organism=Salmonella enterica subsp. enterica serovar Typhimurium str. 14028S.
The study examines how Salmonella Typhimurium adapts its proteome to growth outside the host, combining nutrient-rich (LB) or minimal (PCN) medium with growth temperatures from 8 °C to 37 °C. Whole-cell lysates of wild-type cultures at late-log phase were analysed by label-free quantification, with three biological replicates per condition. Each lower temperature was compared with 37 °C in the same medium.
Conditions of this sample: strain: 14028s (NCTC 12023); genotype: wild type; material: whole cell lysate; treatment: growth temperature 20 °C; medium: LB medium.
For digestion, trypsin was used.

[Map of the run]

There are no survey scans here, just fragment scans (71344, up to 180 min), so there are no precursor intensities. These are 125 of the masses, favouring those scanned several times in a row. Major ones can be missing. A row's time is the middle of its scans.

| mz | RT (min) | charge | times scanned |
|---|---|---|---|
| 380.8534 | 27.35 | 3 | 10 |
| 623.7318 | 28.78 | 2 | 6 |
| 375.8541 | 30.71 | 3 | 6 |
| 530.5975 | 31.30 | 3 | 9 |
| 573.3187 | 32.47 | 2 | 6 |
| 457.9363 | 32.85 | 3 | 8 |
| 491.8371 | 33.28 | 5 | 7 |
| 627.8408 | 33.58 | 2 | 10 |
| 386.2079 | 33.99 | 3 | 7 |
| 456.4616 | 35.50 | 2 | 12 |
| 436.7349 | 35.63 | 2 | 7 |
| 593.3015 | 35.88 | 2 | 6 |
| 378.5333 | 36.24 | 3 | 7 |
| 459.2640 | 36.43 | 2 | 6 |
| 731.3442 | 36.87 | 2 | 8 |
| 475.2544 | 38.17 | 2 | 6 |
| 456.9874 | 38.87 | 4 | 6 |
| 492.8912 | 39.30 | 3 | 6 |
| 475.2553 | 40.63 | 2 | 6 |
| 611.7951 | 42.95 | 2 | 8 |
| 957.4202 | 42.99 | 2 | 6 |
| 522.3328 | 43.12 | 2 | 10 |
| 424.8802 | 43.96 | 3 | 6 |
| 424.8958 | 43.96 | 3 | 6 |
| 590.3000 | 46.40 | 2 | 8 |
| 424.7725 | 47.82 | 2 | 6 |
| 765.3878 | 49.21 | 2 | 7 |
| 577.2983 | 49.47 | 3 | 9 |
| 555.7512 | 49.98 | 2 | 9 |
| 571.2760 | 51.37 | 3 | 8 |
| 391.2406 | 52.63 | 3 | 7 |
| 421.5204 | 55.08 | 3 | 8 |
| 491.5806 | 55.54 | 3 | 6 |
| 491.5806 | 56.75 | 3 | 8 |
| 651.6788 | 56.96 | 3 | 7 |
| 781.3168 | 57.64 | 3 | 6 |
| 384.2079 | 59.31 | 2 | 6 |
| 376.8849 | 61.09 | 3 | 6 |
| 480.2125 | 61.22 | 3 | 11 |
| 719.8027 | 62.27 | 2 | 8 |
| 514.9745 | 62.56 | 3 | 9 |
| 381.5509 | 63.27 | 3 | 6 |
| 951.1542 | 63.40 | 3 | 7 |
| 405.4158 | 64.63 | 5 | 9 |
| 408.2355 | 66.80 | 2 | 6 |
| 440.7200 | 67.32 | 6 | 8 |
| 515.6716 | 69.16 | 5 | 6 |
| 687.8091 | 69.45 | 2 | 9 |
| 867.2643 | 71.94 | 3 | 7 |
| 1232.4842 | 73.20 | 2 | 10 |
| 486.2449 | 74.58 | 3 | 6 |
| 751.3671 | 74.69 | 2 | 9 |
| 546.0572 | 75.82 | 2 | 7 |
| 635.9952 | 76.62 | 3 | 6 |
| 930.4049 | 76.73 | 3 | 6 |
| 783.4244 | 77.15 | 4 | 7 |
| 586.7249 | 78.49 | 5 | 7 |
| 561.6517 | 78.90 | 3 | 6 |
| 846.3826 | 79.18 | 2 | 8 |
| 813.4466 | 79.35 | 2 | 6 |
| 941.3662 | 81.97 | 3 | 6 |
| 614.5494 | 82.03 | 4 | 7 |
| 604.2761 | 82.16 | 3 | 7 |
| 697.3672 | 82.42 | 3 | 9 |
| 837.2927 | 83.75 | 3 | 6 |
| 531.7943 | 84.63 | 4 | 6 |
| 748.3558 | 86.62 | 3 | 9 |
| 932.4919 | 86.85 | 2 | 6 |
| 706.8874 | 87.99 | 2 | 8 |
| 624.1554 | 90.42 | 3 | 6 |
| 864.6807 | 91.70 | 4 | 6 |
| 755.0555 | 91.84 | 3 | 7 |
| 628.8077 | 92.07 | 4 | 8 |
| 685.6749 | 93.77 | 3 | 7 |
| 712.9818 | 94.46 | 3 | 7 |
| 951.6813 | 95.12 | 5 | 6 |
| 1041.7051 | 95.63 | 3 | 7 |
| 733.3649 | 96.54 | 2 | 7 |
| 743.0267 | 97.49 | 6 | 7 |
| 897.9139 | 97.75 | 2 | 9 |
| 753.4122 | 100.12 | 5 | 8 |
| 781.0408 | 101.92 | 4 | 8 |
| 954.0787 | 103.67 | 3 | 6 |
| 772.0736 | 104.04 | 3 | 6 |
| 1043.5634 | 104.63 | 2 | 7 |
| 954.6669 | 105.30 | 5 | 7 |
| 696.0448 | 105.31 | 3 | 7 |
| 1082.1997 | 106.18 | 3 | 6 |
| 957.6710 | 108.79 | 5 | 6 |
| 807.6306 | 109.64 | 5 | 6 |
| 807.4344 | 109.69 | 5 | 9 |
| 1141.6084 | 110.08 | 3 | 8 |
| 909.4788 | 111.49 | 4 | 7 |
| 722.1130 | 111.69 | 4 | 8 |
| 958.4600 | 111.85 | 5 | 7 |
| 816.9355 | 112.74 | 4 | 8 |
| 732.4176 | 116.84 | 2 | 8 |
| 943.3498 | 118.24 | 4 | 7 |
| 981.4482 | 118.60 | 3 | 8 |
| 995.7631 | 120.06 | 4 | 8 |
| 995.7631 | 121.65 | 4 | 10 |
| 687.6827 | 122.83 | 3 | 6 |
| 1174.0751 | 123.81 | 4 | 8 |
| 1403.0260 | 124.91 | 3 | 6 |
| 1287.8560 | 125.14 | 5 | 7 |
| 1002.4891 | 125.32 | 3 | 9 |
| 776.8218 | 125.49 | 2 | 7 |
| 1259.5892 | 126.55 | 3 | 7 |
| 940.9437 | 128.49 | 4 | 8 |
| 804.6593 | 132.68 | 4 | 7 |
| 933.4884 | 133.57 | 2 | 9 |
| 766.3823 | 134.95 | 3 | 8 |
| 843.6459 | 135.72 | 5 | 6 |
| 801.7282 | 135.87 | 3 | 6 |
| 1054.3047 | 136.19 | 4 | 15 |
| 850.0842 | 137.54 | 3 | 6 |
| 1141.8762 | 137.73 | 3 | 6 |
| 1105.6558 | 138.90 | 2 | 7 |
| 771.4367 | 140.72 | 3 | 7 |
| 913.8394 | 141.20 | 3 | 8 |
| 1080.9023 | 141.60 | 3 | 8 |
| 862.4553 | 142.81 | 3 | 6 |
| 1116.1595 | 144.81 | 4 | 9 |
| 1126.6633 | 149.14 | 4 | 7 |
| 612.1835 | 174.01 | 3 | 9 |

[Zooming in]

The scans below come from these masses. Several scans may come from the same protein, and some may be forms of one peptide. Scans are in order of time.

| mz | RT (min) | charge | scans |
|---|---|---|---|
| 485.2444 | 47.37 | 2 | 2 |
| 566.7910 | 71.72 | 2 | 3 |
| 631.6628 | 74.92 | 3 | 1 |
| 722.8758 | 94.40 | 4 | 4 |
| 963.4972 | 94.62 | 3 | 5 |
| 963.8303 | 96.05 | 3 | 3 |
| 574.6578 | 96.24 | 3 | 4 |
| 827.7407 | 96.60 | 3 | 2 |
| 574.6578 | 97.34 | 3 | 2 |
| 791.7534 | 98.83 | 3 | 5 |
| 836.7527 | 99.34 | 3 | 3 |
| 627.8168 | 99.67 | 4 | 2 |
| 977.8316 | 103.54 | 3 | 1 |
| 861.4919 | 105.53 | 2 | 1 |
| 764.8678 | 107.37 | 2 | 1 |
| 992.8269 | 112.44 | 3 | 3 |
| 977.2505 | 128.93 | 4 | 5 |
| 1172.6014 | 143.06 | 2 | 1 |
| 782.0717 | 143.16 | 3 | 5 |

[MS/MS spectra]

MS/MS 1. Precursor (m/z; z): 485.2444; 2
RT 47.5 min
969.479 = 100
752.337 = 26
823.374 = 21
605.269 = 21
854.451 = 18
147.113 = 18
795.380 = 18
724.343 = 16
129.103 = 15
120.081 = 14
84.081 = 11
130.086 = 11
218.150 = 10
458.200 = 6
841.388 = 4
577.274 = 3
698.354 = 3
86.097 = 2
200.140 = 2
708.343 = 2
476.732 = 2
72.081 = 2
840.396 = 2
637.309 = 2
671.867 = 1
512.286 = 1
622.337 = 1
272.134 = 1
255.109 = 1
Possible sequences:
#1 DRGEFFAK (confidence 99%)
Assigned peaks: 969.479 prec, 752.337 b6, 823.374 b7, 605.269 b5, 854.451 y7, 147.113 y1, 795.380 a7, 724.343 a6, 129.103 y1-H2O, 120.081 immonium F, 84.081 immonium K-NH3, 130.086 y1-NH3, 218.150 y2, 458.200 b4, 577.274 a5, 698.354 y6, 200.140 y2-H2O, 476.732 prec-NH3++, 512.286 y4, 272.134 b2, 255.109 b2-NH3

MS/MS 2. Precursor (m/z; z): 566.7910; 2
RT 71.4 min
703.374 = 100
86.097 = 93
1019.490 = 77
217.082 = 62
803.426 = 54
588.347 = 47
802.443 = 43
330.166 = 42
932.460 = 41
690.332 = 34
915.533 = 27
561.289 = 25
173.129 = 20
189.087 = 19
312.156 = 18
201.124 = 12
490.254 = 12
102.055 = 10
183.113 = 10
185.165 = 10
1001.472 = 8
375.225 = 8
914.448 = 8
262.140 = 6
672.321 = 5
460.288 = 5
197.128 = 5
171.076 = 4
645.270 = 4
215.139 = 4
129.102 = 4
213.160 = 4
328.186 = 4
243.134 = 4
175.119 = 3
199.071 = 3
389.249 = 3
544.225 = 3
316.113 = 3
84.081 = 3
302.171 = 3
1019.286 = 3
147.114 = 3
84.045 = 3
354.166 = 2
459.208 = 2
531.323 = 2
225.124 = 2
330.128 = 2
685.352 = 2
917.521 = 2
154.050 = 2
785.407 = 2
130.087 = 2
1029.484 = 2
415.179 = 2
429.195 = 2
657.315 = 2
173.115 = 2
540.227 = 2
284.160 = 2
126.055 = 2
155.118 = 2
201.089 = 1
Possible sequences:
#1 ISEIEADLDK (confidence 99%)
Assigned peaks: 86.097 immonium L/I, 1019.490 y9, 330.166 b3, 932.460 y8, 690.332 y6, 561.289 y5, 173.129 a2, 312.156 b3-H2O, 201.124 b2, 490.254 y4, 102.055 immonium E, 183.113 b2-H2O, 1001.472 y9-H2O, 375.225 y3, 914.448 y8-H2O, 262.140 y2, 672.321 y6-H2O, 215.139 internal EI-CO, 129.102 y1-H2O, 243.134 internal EI, 316.113 internal EAD, 84.081 immonium K-NH3, 302.171 a3, 147.114 y1, 84.045 immonium E-H2O, 459.208 internal SEIE, 225.124 internal EI-H2O, 785.407 y7-H2O, 130.087 y1-NH3, 201.089 internal EA
Apparently also in the isolation window: SELVDGAATLR (2+), giving 175.119 y1, 217.082 b2, 389.249 y3, 460.288 y4, 531.323 y5, 588.347 y6, 703.374 y7, 802.443 y8, 915.533 y9

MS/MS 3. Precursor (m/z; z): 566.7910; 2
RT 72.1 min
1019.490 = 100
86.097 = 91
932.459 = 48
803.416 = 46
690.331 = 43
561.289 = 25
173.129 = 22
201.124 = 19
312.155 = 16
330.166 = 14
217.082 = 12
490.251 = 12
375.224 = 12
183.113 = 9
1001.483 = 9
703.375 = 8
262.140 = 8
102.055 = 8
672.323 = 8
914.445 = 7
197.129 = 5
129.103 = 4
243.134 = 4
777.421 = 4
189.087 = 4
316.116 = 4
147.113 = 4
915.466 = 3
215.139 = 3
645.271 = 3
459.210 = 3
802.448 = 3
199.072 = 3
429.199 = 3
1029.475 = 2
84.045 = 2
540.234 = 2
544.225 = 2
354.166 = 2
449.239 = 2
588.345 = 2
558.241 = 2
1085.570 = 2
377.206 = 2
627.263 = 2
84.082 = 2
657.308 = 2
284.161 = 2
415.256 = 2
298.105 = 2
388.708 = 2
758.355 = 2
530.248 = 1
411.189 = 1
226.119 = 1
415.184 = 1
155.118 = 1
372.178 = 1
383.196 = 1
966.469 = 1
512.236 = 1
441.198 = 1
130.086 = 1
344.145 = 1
The same precursor as scan 2. Recurring here: scan 2's y1, y2, y3, y4, y5, y6, y8 and y9.
Possible sequences:
#1 ISEIEADLDK (confidence 99%)
Assigned peaks: 1019.490 y9, 86.097 immonium L/I, 932.459 y8, 803.416 y7, 690.331 y6, 561.289 y5, 173.129 a2, 201.124 b2, 312.155 b3-H2O, 330.166 b3, 217.082 internal SE, 490.251 y4, 375.224 y3, 183.113 b2-H2O, 1001.483 y9-H2O, 262.140 y2, 102.055 immonium E, 672.323 y6-H2O, 914.445 y8-H2O, 129.103 y1-H2O, 243.134 internal EI, 189.087 internal SE-CO, 316.116 internal EAD, 147.113 y1, 215.139 internal EI-CO, 459.210 internal SEIE, 199.072 internal SE-H2O, 429.199 internal IEAD, 84.045 immonium E-H2O, 354.166 internal EIE-H2O, 84.082 immonium K-NH3, 298.105 internal EAD-H2O, 758.355 b7, 415.184 internal ADLD, 372.178 internal EIE, 130.086 y1-NH3, 344.145 internal DLD

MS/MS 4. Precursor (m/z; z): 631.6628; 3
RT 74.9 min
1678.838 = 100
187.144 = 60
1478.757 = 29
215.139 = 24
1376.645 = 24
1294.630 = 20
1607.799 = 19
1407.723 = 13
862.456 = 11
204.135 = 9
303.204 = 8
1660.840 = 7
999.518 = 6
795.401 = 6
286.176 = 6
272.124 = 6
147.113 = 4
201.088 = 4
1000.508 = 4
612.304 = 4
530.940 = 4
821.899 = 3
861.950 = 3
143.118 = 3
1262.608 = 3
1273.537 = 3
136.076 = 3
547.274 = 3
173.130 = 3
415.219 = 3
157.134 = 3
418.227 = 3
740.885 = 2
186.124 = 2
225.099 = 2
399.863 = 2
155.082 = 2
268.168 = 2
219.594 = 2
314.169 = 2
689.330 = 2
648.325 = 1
Possible sequences:
#1 TLAEAIASHHTTIEDVGK (confidence 99%)
Assigned peaks: 1678.838 y16, 187.144 a2, 1478.757 y14, 215.139 b2, 1294.630 y12, 1607.799 y15, 1407.723 y13, 862.456 y8, 204.135 y2, 303.204 y3, 1660.840 y16-H2O, 999.518 y9, 795.401 y15-H2O++, 286.176 b3, 272.124 internal AEA, 147.113 y1, 201.088 internal AE, 612.304 y11++, 547.274 y5, 415.219 b4, 418.227 y4, 186.124 y2-H2O, 225.099 internal SH, 268.168 b3-H2O, 314.169 internal LAE

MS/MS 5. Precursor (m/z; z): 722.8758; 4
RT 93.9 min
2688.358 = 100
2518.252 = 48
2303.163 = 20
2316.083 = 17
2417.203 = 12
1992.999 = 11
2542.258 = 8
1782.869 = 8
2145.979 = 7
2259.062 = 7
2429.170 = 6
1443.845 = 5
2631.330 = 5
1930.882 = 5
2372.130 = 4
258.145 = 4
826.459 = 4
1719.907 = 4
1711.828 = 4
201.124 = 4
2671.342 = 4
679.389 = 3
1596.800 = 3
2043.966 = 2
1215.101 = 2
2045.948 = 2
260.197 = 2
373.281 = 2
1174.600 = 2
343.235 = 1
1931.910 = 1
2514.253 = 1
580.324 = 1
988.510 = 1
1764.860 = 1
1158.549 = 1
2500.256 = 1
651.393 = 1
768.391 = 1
Possible sequences:
#1 SLGITNPEEIDRYSLRQEANNDILK (confidence 90%)
Assigned peaks: 2688.358 y23, 2518.252 y21, 2303.163 y19, 2417.203 y20, 2631.330 y22, 258.145 b3, 1719.907 y14, 201.124 b2, 2671.342 y23-NH3, 260.197 y2, 373.281 y3, 2500.256 y21-H2O, 768.391 y19+++

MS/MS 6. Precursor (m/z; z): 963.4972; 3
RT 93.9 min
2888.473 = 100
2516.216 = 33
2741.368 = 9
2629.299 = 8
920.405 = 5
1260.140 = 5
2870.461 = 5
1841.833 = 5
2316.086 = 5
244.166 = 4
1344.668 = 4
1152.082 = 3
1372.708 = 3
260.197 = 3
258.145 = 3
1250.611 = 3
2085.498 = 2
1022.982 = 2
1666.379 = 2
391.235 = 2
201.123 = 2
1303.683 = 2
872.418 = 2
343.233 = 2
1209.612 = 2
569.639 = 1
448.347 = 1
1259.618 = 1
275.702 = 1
Same neutral mass as scan 5, in a different charge state and at about the same time. The peaks in common include scan 5's b2, b3 and y2.
Possible sequences:
#1 SLGITNPEEIDRYSLRQEANNDILK (confidence 90%)
Assigned peaks: 2888.473 prec, 2516.216 b22, 2629.299 b23, 1344.668 y23++, 1152.082 y19++, 260.197 y2, 258.145 b3, 1250.611 y21-H2O++, 201.123 b2, 1259.618 y21++

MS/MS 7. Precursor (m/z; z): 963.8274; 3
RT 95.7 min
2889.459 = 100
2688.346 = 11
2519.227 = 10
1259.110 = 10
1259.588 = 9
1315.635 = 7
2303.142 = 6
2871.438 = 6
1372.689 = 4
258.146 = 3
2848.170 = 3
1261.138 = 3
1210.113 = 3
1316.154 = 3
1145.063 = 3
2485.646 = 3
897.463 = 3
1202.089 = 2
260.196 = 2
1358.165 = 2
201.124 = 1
Possible sequences:
#1 SLGITN(deam)PEEIDRYSLRQEANNDILK (confidence 35%)
#2 SLGITNPEEIDRYSLRQEAN(deam)NDILK (confidence 20%)
#3 SLGITNPEEIDRYSLRQEANN(deam)DILK (confidence 20%)
Too few site-determining ions to place the modification firmly.
Assigned peaks for the leading candidate: 2889.459 prec, 2519.227 y21, 1259.110 b22++, 1315.635 b23++, 2303.142 y19, 258.146 b3, 260.196 y2, 201.124 b2

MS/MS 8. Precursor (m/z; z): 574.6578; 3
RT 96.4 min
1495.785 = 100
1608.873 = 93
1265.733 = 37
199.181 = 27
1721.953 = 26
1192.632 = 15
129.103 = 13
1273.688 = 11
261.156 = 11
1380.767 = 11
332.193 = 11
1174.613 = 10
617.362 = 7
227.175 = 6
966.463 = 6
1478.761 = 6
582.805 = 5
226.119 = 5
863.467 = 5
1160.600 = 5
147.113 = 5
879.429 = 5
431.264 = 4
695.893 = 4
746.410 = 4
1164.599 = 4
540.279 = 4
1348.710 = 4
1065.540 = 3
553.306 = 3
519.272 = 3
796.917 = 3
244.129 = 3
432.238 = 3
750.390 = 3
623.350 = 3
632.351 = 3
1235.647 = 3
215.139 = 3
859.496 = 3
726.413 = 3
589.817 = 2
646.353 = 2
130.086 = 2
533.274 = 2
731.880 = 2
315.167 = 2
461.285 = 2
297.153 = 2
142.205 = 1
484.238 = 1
Possible sequences:
#1 ILDDLRHLESVVANK (confidence 99%)
Assigned peaks: 1495.785 y13, 1608.873 y14, 1265.733 y11, 199.181 a2, 1721.953 prec, 1192.632 b10, 129.103 y1-H2O, 1273.688 b11-H2O, 261.156 y2, 1380.767 y12, 332.193 y3, 1174.613 b10-H2O, 617.362 y6, 227.175 b2, 1478.761 y13-NH3, 863.467 b7, 147.113 y1, 431.264 y4, 695.893 b12++, 746.410 y7, 553.306 b9++, 244.129 y2-NH3, 432.238 b7++, 859.496 y8, 726.413 b6, 646.353 b11++, 130.086 y1-NH3, 315.167 y3-NH3

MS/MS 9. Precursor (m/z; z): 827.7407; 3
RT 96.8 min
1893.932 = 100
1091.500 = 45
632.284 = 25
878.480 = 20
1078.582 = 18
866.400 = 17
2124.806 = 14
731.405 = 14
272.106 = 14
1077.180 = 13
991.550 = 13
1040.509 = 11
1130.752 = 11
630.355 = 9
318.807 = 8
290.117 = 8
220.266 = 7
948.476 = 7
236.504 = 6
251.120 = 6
Possible sequences:
#1 ASMINAPLSSASFLPQPHPGNC(cam)GK (confidence 60%)
Assigned peaks: 1893.932 y18, 1091.500 y10, 632.284 y6, 866.400 y8, 272.106 b3-H2O, 290.117 b3

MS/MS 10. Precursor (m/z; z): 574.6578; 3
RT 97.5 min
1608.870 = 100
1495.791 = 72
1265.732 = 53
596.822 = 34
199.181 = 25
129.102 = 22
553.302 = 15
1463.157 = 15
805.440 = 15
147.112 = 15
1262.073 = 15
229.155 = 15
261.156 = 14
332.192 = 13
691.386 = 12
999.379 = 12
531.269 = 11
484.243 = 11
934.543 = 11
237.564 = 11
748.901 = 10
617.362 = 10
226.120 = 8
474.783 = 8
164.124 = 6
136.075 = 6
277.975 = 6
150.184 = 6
The same precursor as scan 8. Shared peaks include scan 8's b9++, y1, y2, y3, y6, y11, y13 and y14.
Possible sequences:
#1 ILDDLRHLESVVANK (confidence 99%)
Assigned peaks: 1608.870 y14, 1495.791 y13, 1265.732 y11, 596.822 b10++, 199.181 a2, 129.102 y1-H2O, 553.302 b9++, 147.112 y1, 261.156 y2, 332.192 y3, 617.362 y6

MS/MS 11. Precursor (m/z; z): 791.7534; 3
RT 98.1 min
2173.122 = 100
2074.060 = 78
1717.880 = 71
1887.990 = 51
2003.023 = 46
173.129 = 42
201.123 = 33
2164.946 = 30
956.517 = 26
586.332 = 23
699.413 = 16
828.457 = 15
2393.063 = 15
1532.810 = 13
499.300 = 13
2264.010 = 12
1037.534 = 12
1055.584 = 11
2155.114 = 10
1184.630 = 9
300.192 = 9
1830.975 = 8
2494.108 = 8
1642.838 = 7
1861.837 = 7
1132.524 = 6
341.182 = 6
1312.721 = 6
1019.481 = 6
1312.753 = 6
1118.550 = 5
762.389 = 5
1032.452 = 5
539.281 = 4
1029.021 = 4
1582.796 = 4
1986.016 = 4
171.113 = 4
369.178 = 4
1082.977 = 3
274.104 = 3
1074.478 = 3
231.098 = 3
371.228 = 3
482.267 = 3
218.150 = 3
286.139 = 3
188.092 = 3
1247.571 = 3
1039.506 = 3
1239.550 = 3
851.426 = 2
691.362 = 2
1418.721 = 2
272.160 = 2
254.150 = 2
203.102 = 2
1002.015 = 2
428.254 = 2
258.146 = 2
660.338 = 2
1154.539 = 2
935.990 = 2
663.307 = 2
Possible sequences:
#1 TVVADGIGQGYKEVQEISPNLR (confidence 99%)
Assigned peaks: 2173.122 y20, 2074.060 y19, 1717.880 y15, 1887.990 y17, 2003.023 y18, 173.129 a2, 201.123 b2, 956.517 y8, 586.332 y5, 699.413 y6, 828.457 y7, 1532.810 y13, 499.300 y4, 1037.534 y19++, 1055.584 y9, 2155.114 y20-H2O, 1184.630 y10, 300.192 b3, 1830.975 y16, 1312.721 y11, 1029.021 y19-NH3++, 171.113 internal VA, 371.228 b4, 286.139 internal VAD, 1002.015 y18++, 258.146 internal KE, 935.990 y17-NH3++
Apparently also in the isolation window: ESGLLGLTEVTSDC(cam)RYVEDNYATKEDAK (4+), giving 218.150 y2, 274.104 b3, 691.362 y6, 1039.506 y9, 1154.539 y10, 1861.837 y15, 2164.946 y18, 2264.010 y19, 2393.063 y20, 2494.108 y21

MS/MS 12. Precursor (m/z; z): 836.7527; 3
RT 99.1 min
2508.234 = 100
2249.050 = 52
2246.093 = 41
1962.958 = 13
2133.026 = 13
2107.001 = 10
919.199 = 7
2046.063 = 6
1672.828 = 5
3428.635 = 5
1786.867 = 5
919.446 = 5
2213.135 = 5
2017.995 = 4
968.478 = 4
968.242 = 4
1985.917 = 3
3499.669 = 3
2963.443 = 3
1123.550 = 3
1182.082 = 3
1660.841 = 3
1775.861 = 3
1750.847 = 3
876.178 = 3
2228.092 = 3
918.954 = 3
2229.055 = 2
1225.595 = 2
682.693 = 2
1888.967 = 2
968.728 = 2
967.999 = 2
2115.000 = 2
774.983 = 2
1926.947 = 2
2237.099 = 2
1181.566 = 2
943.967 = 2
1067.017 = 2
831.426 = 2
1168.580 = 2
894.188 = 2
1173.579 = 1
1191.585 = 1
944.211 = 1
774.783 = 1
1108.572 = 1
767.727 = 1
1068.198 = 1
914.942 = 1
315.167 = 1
Possible sequences:
#1 YVIDELDQIC(cam)QRDRSELDLK (confidence 90%)
Assigned peaks: 2508.234 prec, 2249.050 b18, 2246.093 y18, 2133.026 y17, 1786.867 b14-H2O, 2017.995 y16, 1123.550 y18++, 1660.841 y13, 1775.861 y14, 2228.092 y18-H2O, 2229.055 y18-NH3, 1888.967 y15, 2115.000 y17-H2O, 1181.566 b19++, 1067.017 y17++

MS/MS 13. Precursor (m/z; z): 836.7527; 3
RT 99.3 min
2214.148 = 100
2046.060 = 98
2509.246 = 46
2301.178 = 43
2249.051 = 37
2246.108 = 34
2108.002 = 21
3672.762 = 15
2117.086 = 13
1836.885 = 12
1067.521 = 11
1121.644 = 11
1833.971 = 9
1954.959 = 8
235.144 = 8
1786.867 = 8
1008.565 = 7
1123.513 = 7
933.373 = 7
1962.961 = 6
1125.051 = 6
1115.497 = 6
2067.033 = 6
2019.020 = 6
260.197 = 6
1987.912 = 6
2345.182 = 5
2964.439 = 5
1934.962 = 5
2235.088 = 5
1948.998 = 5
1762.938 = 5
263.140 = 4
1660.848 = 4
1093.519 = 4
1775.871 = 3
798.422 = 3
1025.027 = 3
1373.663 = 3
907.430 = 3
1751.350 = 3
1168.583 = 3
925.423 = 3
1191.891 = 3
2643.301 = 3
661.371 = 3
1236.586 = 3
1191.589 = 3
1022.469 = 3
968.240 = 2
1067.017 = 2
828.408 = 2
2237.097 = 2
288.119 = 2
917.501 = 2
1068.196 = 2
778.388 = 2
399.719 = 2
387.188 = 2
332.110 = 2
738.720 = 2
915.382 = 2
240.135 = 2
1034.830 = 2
The same precursor as scan 12 and at about the same time. Shared peaks include that scan's b18, y13, y14, y17++ and y18.
Possible sequences:
#1 YVIDELDQIC(cam)QRDRSELDLK (confidence 90%)
Assigned peaks: 2249.051 b18, 2246.108 y18, 1067.521 b17++, 235.144 a2, 1786.867 b14-H2O, 260.197 y2, 2345.182 y19, 263.140 b2, 1660.848 y13, 1775.871 y14, 1067.017 y17++
Apparently also in the isolation window: VTGETNTDDLSPAPDAWSRPDIPLHAQAMLK (4+), giving 387.188 b4, 661.371 y6, 1008.565 y9, 1121.644 y10, 1762.938 y15, 1833.971 y16, 1948.998 y17, 2046.060 y18, 2117.086 y19, 2214.148 y20, 2301.178 y21

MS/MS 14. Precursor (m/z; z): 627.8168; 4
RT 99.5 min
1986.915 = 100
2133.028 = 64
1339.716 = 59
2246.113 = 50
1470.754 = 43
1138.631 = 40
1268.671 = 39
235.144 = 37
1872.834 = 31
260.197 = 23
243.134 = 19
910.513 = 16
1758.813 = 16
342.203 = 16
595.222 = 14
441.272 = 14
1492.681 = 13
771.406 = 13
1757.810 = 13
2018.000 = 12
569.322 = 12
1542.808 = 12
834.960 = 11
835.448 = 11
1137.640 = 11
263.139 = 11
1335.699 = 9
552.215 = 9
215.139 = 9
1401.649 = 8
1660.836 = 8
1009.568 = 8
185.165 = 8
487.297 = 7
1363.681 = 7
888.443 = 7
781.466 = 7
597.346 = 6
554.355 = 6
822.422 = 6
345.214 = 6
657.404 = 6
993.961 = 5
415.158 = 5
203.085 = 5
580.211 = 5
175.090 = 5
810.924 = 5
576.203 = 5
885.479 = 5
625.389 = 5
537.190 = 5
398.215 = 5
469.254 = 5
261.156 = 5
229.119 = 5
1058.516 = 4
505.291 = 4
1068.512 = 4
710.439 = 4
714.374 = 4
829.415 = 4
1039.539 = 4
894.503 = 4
Same neutral mass as scan 12, at another charge and at about the same time. Recurring here: scan 12's y13, y16, y17 and y18.
Possible sequences:
#1 YVIDELDQIC(cam)QRDRSELDLK (confidence 90%)
Assigned peaks: 2133.028 y17, 2246.113 y18, 235.144 a2, 260.197 y2, 2018.000 y16, 263.139 b2, 1660.836 y13, 888.443 y14++, 822.422 y13-NH3++, 1058.516 b17-H2O++
Apparently also in the isolation window: IEVVIANNDAMAMGAVEALKAHNK (4+), giving 243.134 b2, 261.156 y2, 342.203 b3, 398.215 y3, 441.272 b4, 469.254 y4, 554.355 b5, 597.346 y5, 625.389 b6, 781.466 y7, 910.513 y8, 1039.539 b10, 1137.640 y11, 1339.716 y13, 1470.754 y14

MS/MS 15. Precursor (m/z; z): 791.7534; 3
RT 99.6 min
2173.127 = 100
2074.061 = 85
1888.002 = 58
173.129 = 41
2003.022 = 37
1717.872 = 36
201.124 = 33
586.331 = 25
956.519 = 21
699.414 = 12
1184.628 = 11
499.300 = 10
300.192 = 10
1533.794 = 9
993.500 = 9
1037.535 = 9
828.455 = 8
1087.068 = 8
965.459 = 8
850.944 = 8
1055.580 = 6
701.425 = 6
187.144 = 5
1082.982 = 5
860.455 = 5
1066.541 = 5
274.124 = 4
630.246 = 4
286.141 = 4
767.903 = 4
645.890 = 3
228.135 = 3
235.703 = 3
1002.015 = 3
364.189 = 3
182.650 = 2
The same precursor as scan 11. The peaks in common include that scan's y9, y10, y17, y18, y18++, y19, y19++ and y20.
Possible sequences:
#1 TVVADGIGQGYKEVQEISPNLR (confidence 99%)
Assigned peaks: 2173.127 y20, 2074.061 y19, 1888.002 y17, 173.129 a2, 2003.022 y18, 201.124 b2, 586.331 y5, 956.519 y8, 699.414 y6, 1184.628 y10, 499.300 y4, 300.192 b3, 993.500 y18-NH3++, 1037.535 y19++, 828.455 y7, 1087.068 y20++, 1055.580 y9, 286.141 internal VAD, 228.135 internal VQ, 1002.015 y18++

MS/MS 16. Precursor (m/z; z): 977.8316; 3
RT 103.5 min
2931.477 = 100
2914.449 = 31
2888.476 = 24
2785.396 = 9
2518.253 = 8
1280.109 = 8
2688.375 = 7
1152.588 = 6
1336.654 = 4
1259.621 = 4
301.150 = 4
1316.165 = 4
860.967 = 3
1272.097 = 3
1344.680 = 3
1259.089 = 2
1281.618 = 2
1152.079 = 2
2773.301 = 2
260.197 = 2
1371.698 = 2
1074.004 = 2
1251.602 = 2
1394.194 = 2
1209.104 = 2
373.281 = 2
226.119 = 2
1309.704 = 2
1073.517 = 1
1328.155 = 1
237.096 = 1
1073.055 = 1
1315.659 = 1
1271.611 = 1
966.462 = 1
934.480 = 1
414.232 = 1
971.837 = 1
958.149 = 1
Possible sequences:
#1 (carb)-SLGITNPEEIDRYSLRQEANNDILK (confidence 40%)
Assigned peaks: 2931.477 prec, 2785.396 b24, 2518.253 y21, 1280.109 b22++, 2688.375 y23, 1152.588 y19++ iso1, 1336.654 b23++, 1259.621 y21++, 301.150 b3, 1316.165 y22++, 1344.680 y23++, 1152.079 y19++, 260.197 y2, 1209.104 y20++, 373.281 y3, 226.119 b2-H2O, 1328.155 b23-NH3++, 1271.611 b22-NH3++, 966.462 b9-H2O, 934.480 y24+++, 414.232 b4, 971.837 prec-H2O+++

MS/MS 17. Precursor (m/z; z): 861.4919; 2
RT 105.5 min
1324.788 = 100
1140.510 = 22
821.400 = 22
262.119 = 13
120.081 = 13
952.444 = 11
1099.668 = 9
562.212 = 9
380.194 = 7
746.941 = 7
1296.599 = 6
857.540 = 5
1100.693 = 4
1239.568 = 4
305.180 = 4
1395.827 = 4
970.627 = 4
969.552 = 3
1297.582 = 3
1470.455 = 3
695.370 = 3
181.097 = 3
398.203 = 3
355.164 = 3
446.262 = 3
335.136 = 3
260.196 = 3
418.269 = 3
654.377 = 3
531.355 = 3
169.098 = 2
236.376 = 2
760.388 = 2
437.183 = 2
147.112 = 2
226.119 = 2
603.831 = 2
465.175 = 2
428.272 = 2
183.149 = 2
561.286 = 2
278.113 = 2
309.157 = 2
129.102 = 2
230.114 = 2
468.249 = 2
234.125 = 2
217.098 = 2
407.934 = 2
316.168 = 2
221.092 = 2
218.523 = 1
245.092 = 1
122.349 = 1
Possible sequences:
#1 AGTPAPQEINIVLLGTK (confidence 99%)
Assigned peaks: 1324.788 y12, 1099.668 y10, 380.194 b5-H2O, 746.941 y14++, 857.540 y8, 305.180 y3, 1395.827 y13, 970.627 y9, 695.370 internal PQEINI, 398.203 b5, 355.164 internal PQE, 418.269 y4, 654.377 y12-NH3++, 531.355 y5, 169.098 internal PA, 147.112 y1, 226.119 internal PQ, 309.157 b4-H2O, 129.102 y1-H2O, 230.114 b3, 468.249 internal PQEI

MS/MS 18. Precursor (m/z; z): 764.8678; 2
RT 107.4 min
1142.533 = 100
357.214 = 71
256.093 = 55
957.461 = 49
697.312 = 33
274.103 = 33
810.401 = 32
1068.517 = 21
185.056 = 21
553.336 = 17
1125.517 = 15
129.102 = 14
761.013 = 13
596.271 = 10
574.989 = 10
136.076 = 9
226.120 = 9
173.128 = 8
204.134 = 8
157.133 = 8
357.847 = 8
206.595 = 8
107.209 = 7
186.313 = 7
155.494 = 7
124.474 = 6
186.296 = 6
Possible sequences:
#1 DSALGQFLTDNYGK (confidence 99%)
Assigned peaks: 1142.533 y10, 256.093 b3-H2O, 957.461 y8, 697.312 y6, 274.103 b3, 810.401 y7, 1068.517 y9-NH3, 185.056 b2-H2O, 1125.517 y10-NH3, 129.102 y1-H2O, 596.271 y5, 136.076 immonium Y, 204.134 y2

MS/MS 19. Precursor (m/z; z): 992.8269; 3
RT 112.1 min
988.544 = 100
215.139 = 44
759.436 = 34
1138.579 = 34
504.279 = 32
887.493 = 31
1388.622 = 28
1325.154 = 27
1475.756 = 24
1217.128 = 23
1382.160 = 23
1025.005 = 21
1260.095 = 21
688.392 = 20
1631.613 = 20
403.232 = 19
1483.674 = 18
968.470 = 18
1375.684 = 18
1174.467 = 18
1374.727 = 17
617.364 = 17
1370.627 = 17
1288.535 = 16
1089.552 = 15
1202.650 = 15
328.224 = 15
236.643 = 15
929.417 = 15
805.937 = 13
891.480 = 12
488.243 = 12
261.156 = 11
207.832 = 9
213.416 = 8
Possible sequences:
#1 TLLMDEQDHGFTLTGDTLTQAAITAANK (confidence 90%)
Assigned peaks: 988.544 y10, 215.139 b2, 759.436 y8, 504.279 y5, 887.493 y9, 1388.622 b12, 1475.756 y15, 688.392 y7, 403.232 y4, 1483.674 b13-H2O, 1374.727 y14, 617.364 y6, 328.224 b3, 929.417 b17-H2O++, 261.156 y2

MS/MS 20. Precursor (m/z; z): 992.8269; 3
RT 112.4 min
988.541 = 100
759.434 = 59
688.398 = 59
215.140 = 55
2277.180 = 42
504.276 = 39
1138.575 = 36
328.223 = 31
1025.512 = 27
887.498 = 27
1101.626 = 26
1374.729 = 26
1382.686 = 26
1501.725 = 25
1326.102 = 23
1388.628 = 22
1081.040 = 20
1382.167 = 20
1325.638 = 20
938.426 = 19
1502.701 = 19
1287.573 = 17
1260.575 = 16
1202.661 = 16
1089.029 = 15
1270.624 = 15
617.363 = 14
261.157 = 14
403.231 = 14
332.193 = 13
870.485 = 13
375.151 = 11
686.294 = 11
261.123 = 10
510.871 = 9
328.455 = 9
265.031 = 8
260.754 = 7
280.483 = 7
Same precursor as scan 19 and at about the same time. Recurring here: that scan's y4, y5, y6, y7, y8, y9, y10 and y14.
Possible sequences:
#1 TLLMDEQDHGFTLTGDTLTQAAITAANK (confidence 99%)
Assigned peaks: 988.541 y10, 759.434 y8, 688.398 y7, 215.140 b2, 504.276 y5, 328.223 b3, 887.498 y9, 1101.626 y11, 1374.729 y14, 1501.725 b13, 1388.628 b12, 938.426 b17++, 1287.573 b11, 1202.661 y12, 617.363 y6, 261.157 y2, 403.231 y4, 332.193 y3, 870.485 y9-NH3, 375.151 internal TGDT, 686.294 b12-NH3++

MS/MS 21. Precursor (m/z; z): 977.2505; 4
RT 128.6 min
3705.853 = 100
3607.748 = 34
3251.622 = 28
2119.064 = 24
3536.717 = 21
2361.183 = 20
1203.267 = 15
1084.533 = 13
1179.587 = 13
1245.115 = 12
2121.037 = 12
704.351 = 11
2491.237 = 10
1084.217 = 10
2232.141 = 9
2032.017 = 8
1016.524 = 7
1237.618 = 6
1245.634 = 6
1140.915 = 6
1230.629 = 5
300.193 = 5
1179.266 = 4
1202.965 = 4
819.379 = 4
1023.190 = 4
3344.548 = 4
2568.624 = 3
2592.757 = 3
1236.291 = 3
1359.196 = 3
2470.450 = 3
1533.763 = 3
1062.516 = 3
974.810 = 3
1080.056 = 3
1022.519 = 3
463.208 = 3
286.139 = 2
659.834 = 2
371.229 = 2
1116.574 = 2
Compared with scan 11, the neutral mass is about 1532.73 Da heavier. Shared peaks include that scan's b3 and b4. Shifted by that mass: scan 11's y4 to 2032.017 (y16 here), y5 to 2119.064 (y17 here), y6 to 2232.141 (y18 here), y7 to 2361.183 (y19 here), y20 to 3705.853 (y32 here).
Possible sequences:
#1 TVVADGIGQGYKEVQEISPNLRYVIDELDQIC(cam)QR (confidence 90%)
Assigned peaks: 3705.853 y32, 2119.064 y17, 2361.183 y19, 1245.115 y20++, 704.351 y5, 1084.217 y27+++, 2232.141 y18, 2032.017 y16, 1016.524 y16++, 1140.915 y29+++, 300.193 b3, 1179.266 y30+++, 819.379 y6, 1359.196 y22++, 1022.519 y25+++, 463.208 y3, 286.139 internal VAD, 659.834 b13++, 371.229 b4, 1116.574 y18++

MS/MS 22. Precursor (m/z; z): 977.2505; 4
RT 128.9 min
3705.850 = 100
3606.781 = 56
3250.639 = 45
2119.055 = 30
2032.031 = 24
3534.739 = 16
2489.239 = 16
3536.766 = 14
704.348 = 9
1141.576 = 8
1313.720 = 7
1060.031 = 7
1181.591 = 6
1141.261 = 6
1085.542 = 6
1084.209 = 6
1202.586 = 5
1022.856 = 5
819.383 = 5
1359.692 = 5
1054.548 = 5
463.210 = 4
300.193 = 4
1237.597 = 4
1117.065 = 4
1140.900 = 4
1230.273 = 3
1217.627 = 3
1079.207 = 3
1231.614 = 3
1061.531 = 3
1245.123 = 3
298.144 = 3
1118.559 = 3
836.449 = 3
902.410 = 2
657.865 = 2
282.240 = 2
The same precursor as scan 21 and at about the same time. The peaks in common include scan 21's y5, y6, y16, y17, y20++, y27+++, y29+++ and y32.
Possible sequences:
#1 TVVADGIGQGYKEVQEISPNLRYVIDELDQIC(cam)QR (confidence 90%)
Assigned peaks: 3705.850 y32, 3606.781 y31, 3250.639 y27, 2119.055 y17, 2032.031 y16, 2489.239 y20, 704.348 y5, 1060.031 y17++, 1084.209 y27+++, 819.383 y6, 463.210 y3, 300.193 b3, 1140.900 y29+++, 1061.531 b11, 1245.123 y20++

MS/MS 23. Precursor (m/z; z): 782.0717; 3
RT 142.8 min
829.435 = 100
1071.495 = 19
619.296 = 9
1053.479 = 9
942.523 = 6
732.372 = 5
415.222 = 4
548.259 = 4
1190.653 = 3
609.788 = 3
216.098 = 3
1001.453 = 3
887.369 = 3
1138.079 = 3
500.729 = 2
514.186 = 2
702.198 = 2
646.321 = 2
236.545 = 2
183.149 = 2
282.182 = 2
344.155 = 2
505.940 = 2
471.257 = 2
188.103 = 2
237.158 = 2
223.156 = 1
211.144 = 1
Possible sequences:
#1 NTAGLDEDALAFALLPLAAAC(cam)AR (confidence 80%)
#2 NATGLDEDALAFALLPLAAAC(cam)AR (confidence 10%)
More than one peptide fits the precursor and some of the fragments.
Assigned peaks for the leading candidate: 829.435 y8, 1071.495 b11, 619.296 y6, 1053.479 b11-H2O, 942.523 y9, 732.372 y7, 415.222 y8++, 548.259 y5, 216.098 b2, 887.369 b9, 183.149 internal LP-CO, 282.182 internal PLA, 344.155 b4, 188.103 a2, 211.144 internal LP

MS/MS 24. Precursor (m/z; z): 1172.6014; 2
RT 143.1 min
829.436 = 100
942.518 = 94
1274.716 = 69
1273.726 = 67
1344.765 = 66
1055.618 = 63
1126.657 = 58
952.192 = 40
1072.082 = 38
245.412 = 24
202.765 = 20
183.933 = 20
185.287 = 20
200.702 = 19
Possible sequences:
#1 NTAGLDEDALAFALLPLAAAC(cam)AR (confidence 60%)
#2 NATGLDEDALAFALLPLAAAC(cam)AR (confidence 30%)
More than one peptide fits the precursor and some of the fragments.
Assigned peaks for the leading candidate: 1273.726 y12, 1344.765 y13, 1055.618 y10, 1126.657 y11

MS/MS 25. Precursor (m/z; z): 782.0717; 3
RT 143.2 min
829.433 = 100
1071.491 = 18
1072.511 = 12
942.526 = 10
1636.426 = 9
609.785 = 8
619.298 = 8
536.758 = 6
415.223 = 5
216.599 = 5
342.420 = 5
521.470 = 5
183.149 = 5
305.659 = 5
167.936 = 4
Possible sequences:
#1 NTAGLDEDALAFALLPLAAAC(cam)AR (confidence 40%)
#2 NATGLDEDALAFALLPLAAAC(cam)AR (confidence 15%)
More than one peptide fits the precursor and some of the fragments.
Assigned peaks for the leading candidate: 829.433 y8, 1071.491 b11, 942.526 y9, 619.298 y6, 415.223 y8++

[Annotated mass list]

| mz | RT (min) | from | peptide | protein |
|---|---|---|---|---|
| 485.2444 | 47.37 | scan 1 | DRGEFFAK | yaeH |
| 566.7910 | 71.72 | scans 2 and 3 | ISEIEADLDK | yaeH |
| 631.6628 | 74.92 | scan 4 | TLAEAIASHHTTIEDVGK | Periplasmic protein (A0A0F6AZS7) |
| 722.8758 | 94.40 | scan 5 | SLGITNPEEIDRYSLRQEANNDILK | yaeH |
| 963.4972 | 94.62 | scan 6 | SLGITNPEEIDRYSLRQEANNDILK | yaeH |
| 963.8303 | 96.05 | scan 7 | SLGITN(deam)PEEIDRYSLRQEANNDILK (only a guess) | yaeH, if the peptide is right |
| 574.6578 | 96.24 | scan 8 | ILDDLRHLESVVANK | yaeH |
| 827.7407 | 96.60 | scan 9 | ASMINAPLSSASFLPQPHPGNC(cam)GK (uncertain) | rna, if the peptide is right |
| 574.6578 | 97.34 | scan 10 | ILDDLRHLESVVANK | yaeH |
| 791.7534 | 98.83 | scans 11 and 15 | TVVADGIGQGYKEVQEISPNLR | yaeH |
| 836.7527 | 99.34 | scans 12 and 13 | YVIDELDQIC(cam)QRDRSELDLK | yaeH |
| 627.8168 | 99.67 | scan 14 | YVIDELDQIC(cam)QRDRSELDLK | yaeH |
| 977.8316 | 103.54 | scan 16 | (carb)-SLGITNPEEIDRYSLRQEANNDILK (only a guess) | yaeH, if the peptide is right |
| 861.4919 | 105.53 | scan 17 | AGTPAPQEINIVLLGTK | Periplasmic protein (A0A0F6AZS7) |
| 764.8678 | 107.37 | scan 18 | DSALGQFLTDNYGK | rna |
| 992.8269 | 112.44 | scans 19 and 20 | TLLMDEQDHGFTLTGDTLTQAAITAANK | cdd |
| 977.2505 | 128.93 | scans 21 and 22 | TVVADGIGQGYKEVQEISPNLRYVIDELDQIC(cam)QR | yaeH |
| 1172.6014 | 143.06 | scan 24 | NTAGLDEDALAFALLPLAAAC(cam)AR (uncertain) | cdd, if the peptide is right |
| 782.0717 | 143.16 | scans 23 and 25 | NTAGLDEDALAFALLPLAAAC(cam)AR (uncertain) | cdd, if the peptide is right |

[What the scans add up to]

- Scans 1, 2, 3, 5, 6, 8, 10, 11, 12, 13, 14, 15, 21 and 22: 7 peptides of UPF0325 protein YaeH (yaeH, Q7CR64). These scans cover residues 7-31, 37-44, 56-97 and 100-124 of its 128 residues. Scans 7 and 16 may belong here too.
- Scans 4 and 17: 2 peptides of Periplasmic protein (STM14_1259, A0A0F6AZS7). These scans cover residues 23-39 and 246-263 of its 312 residues.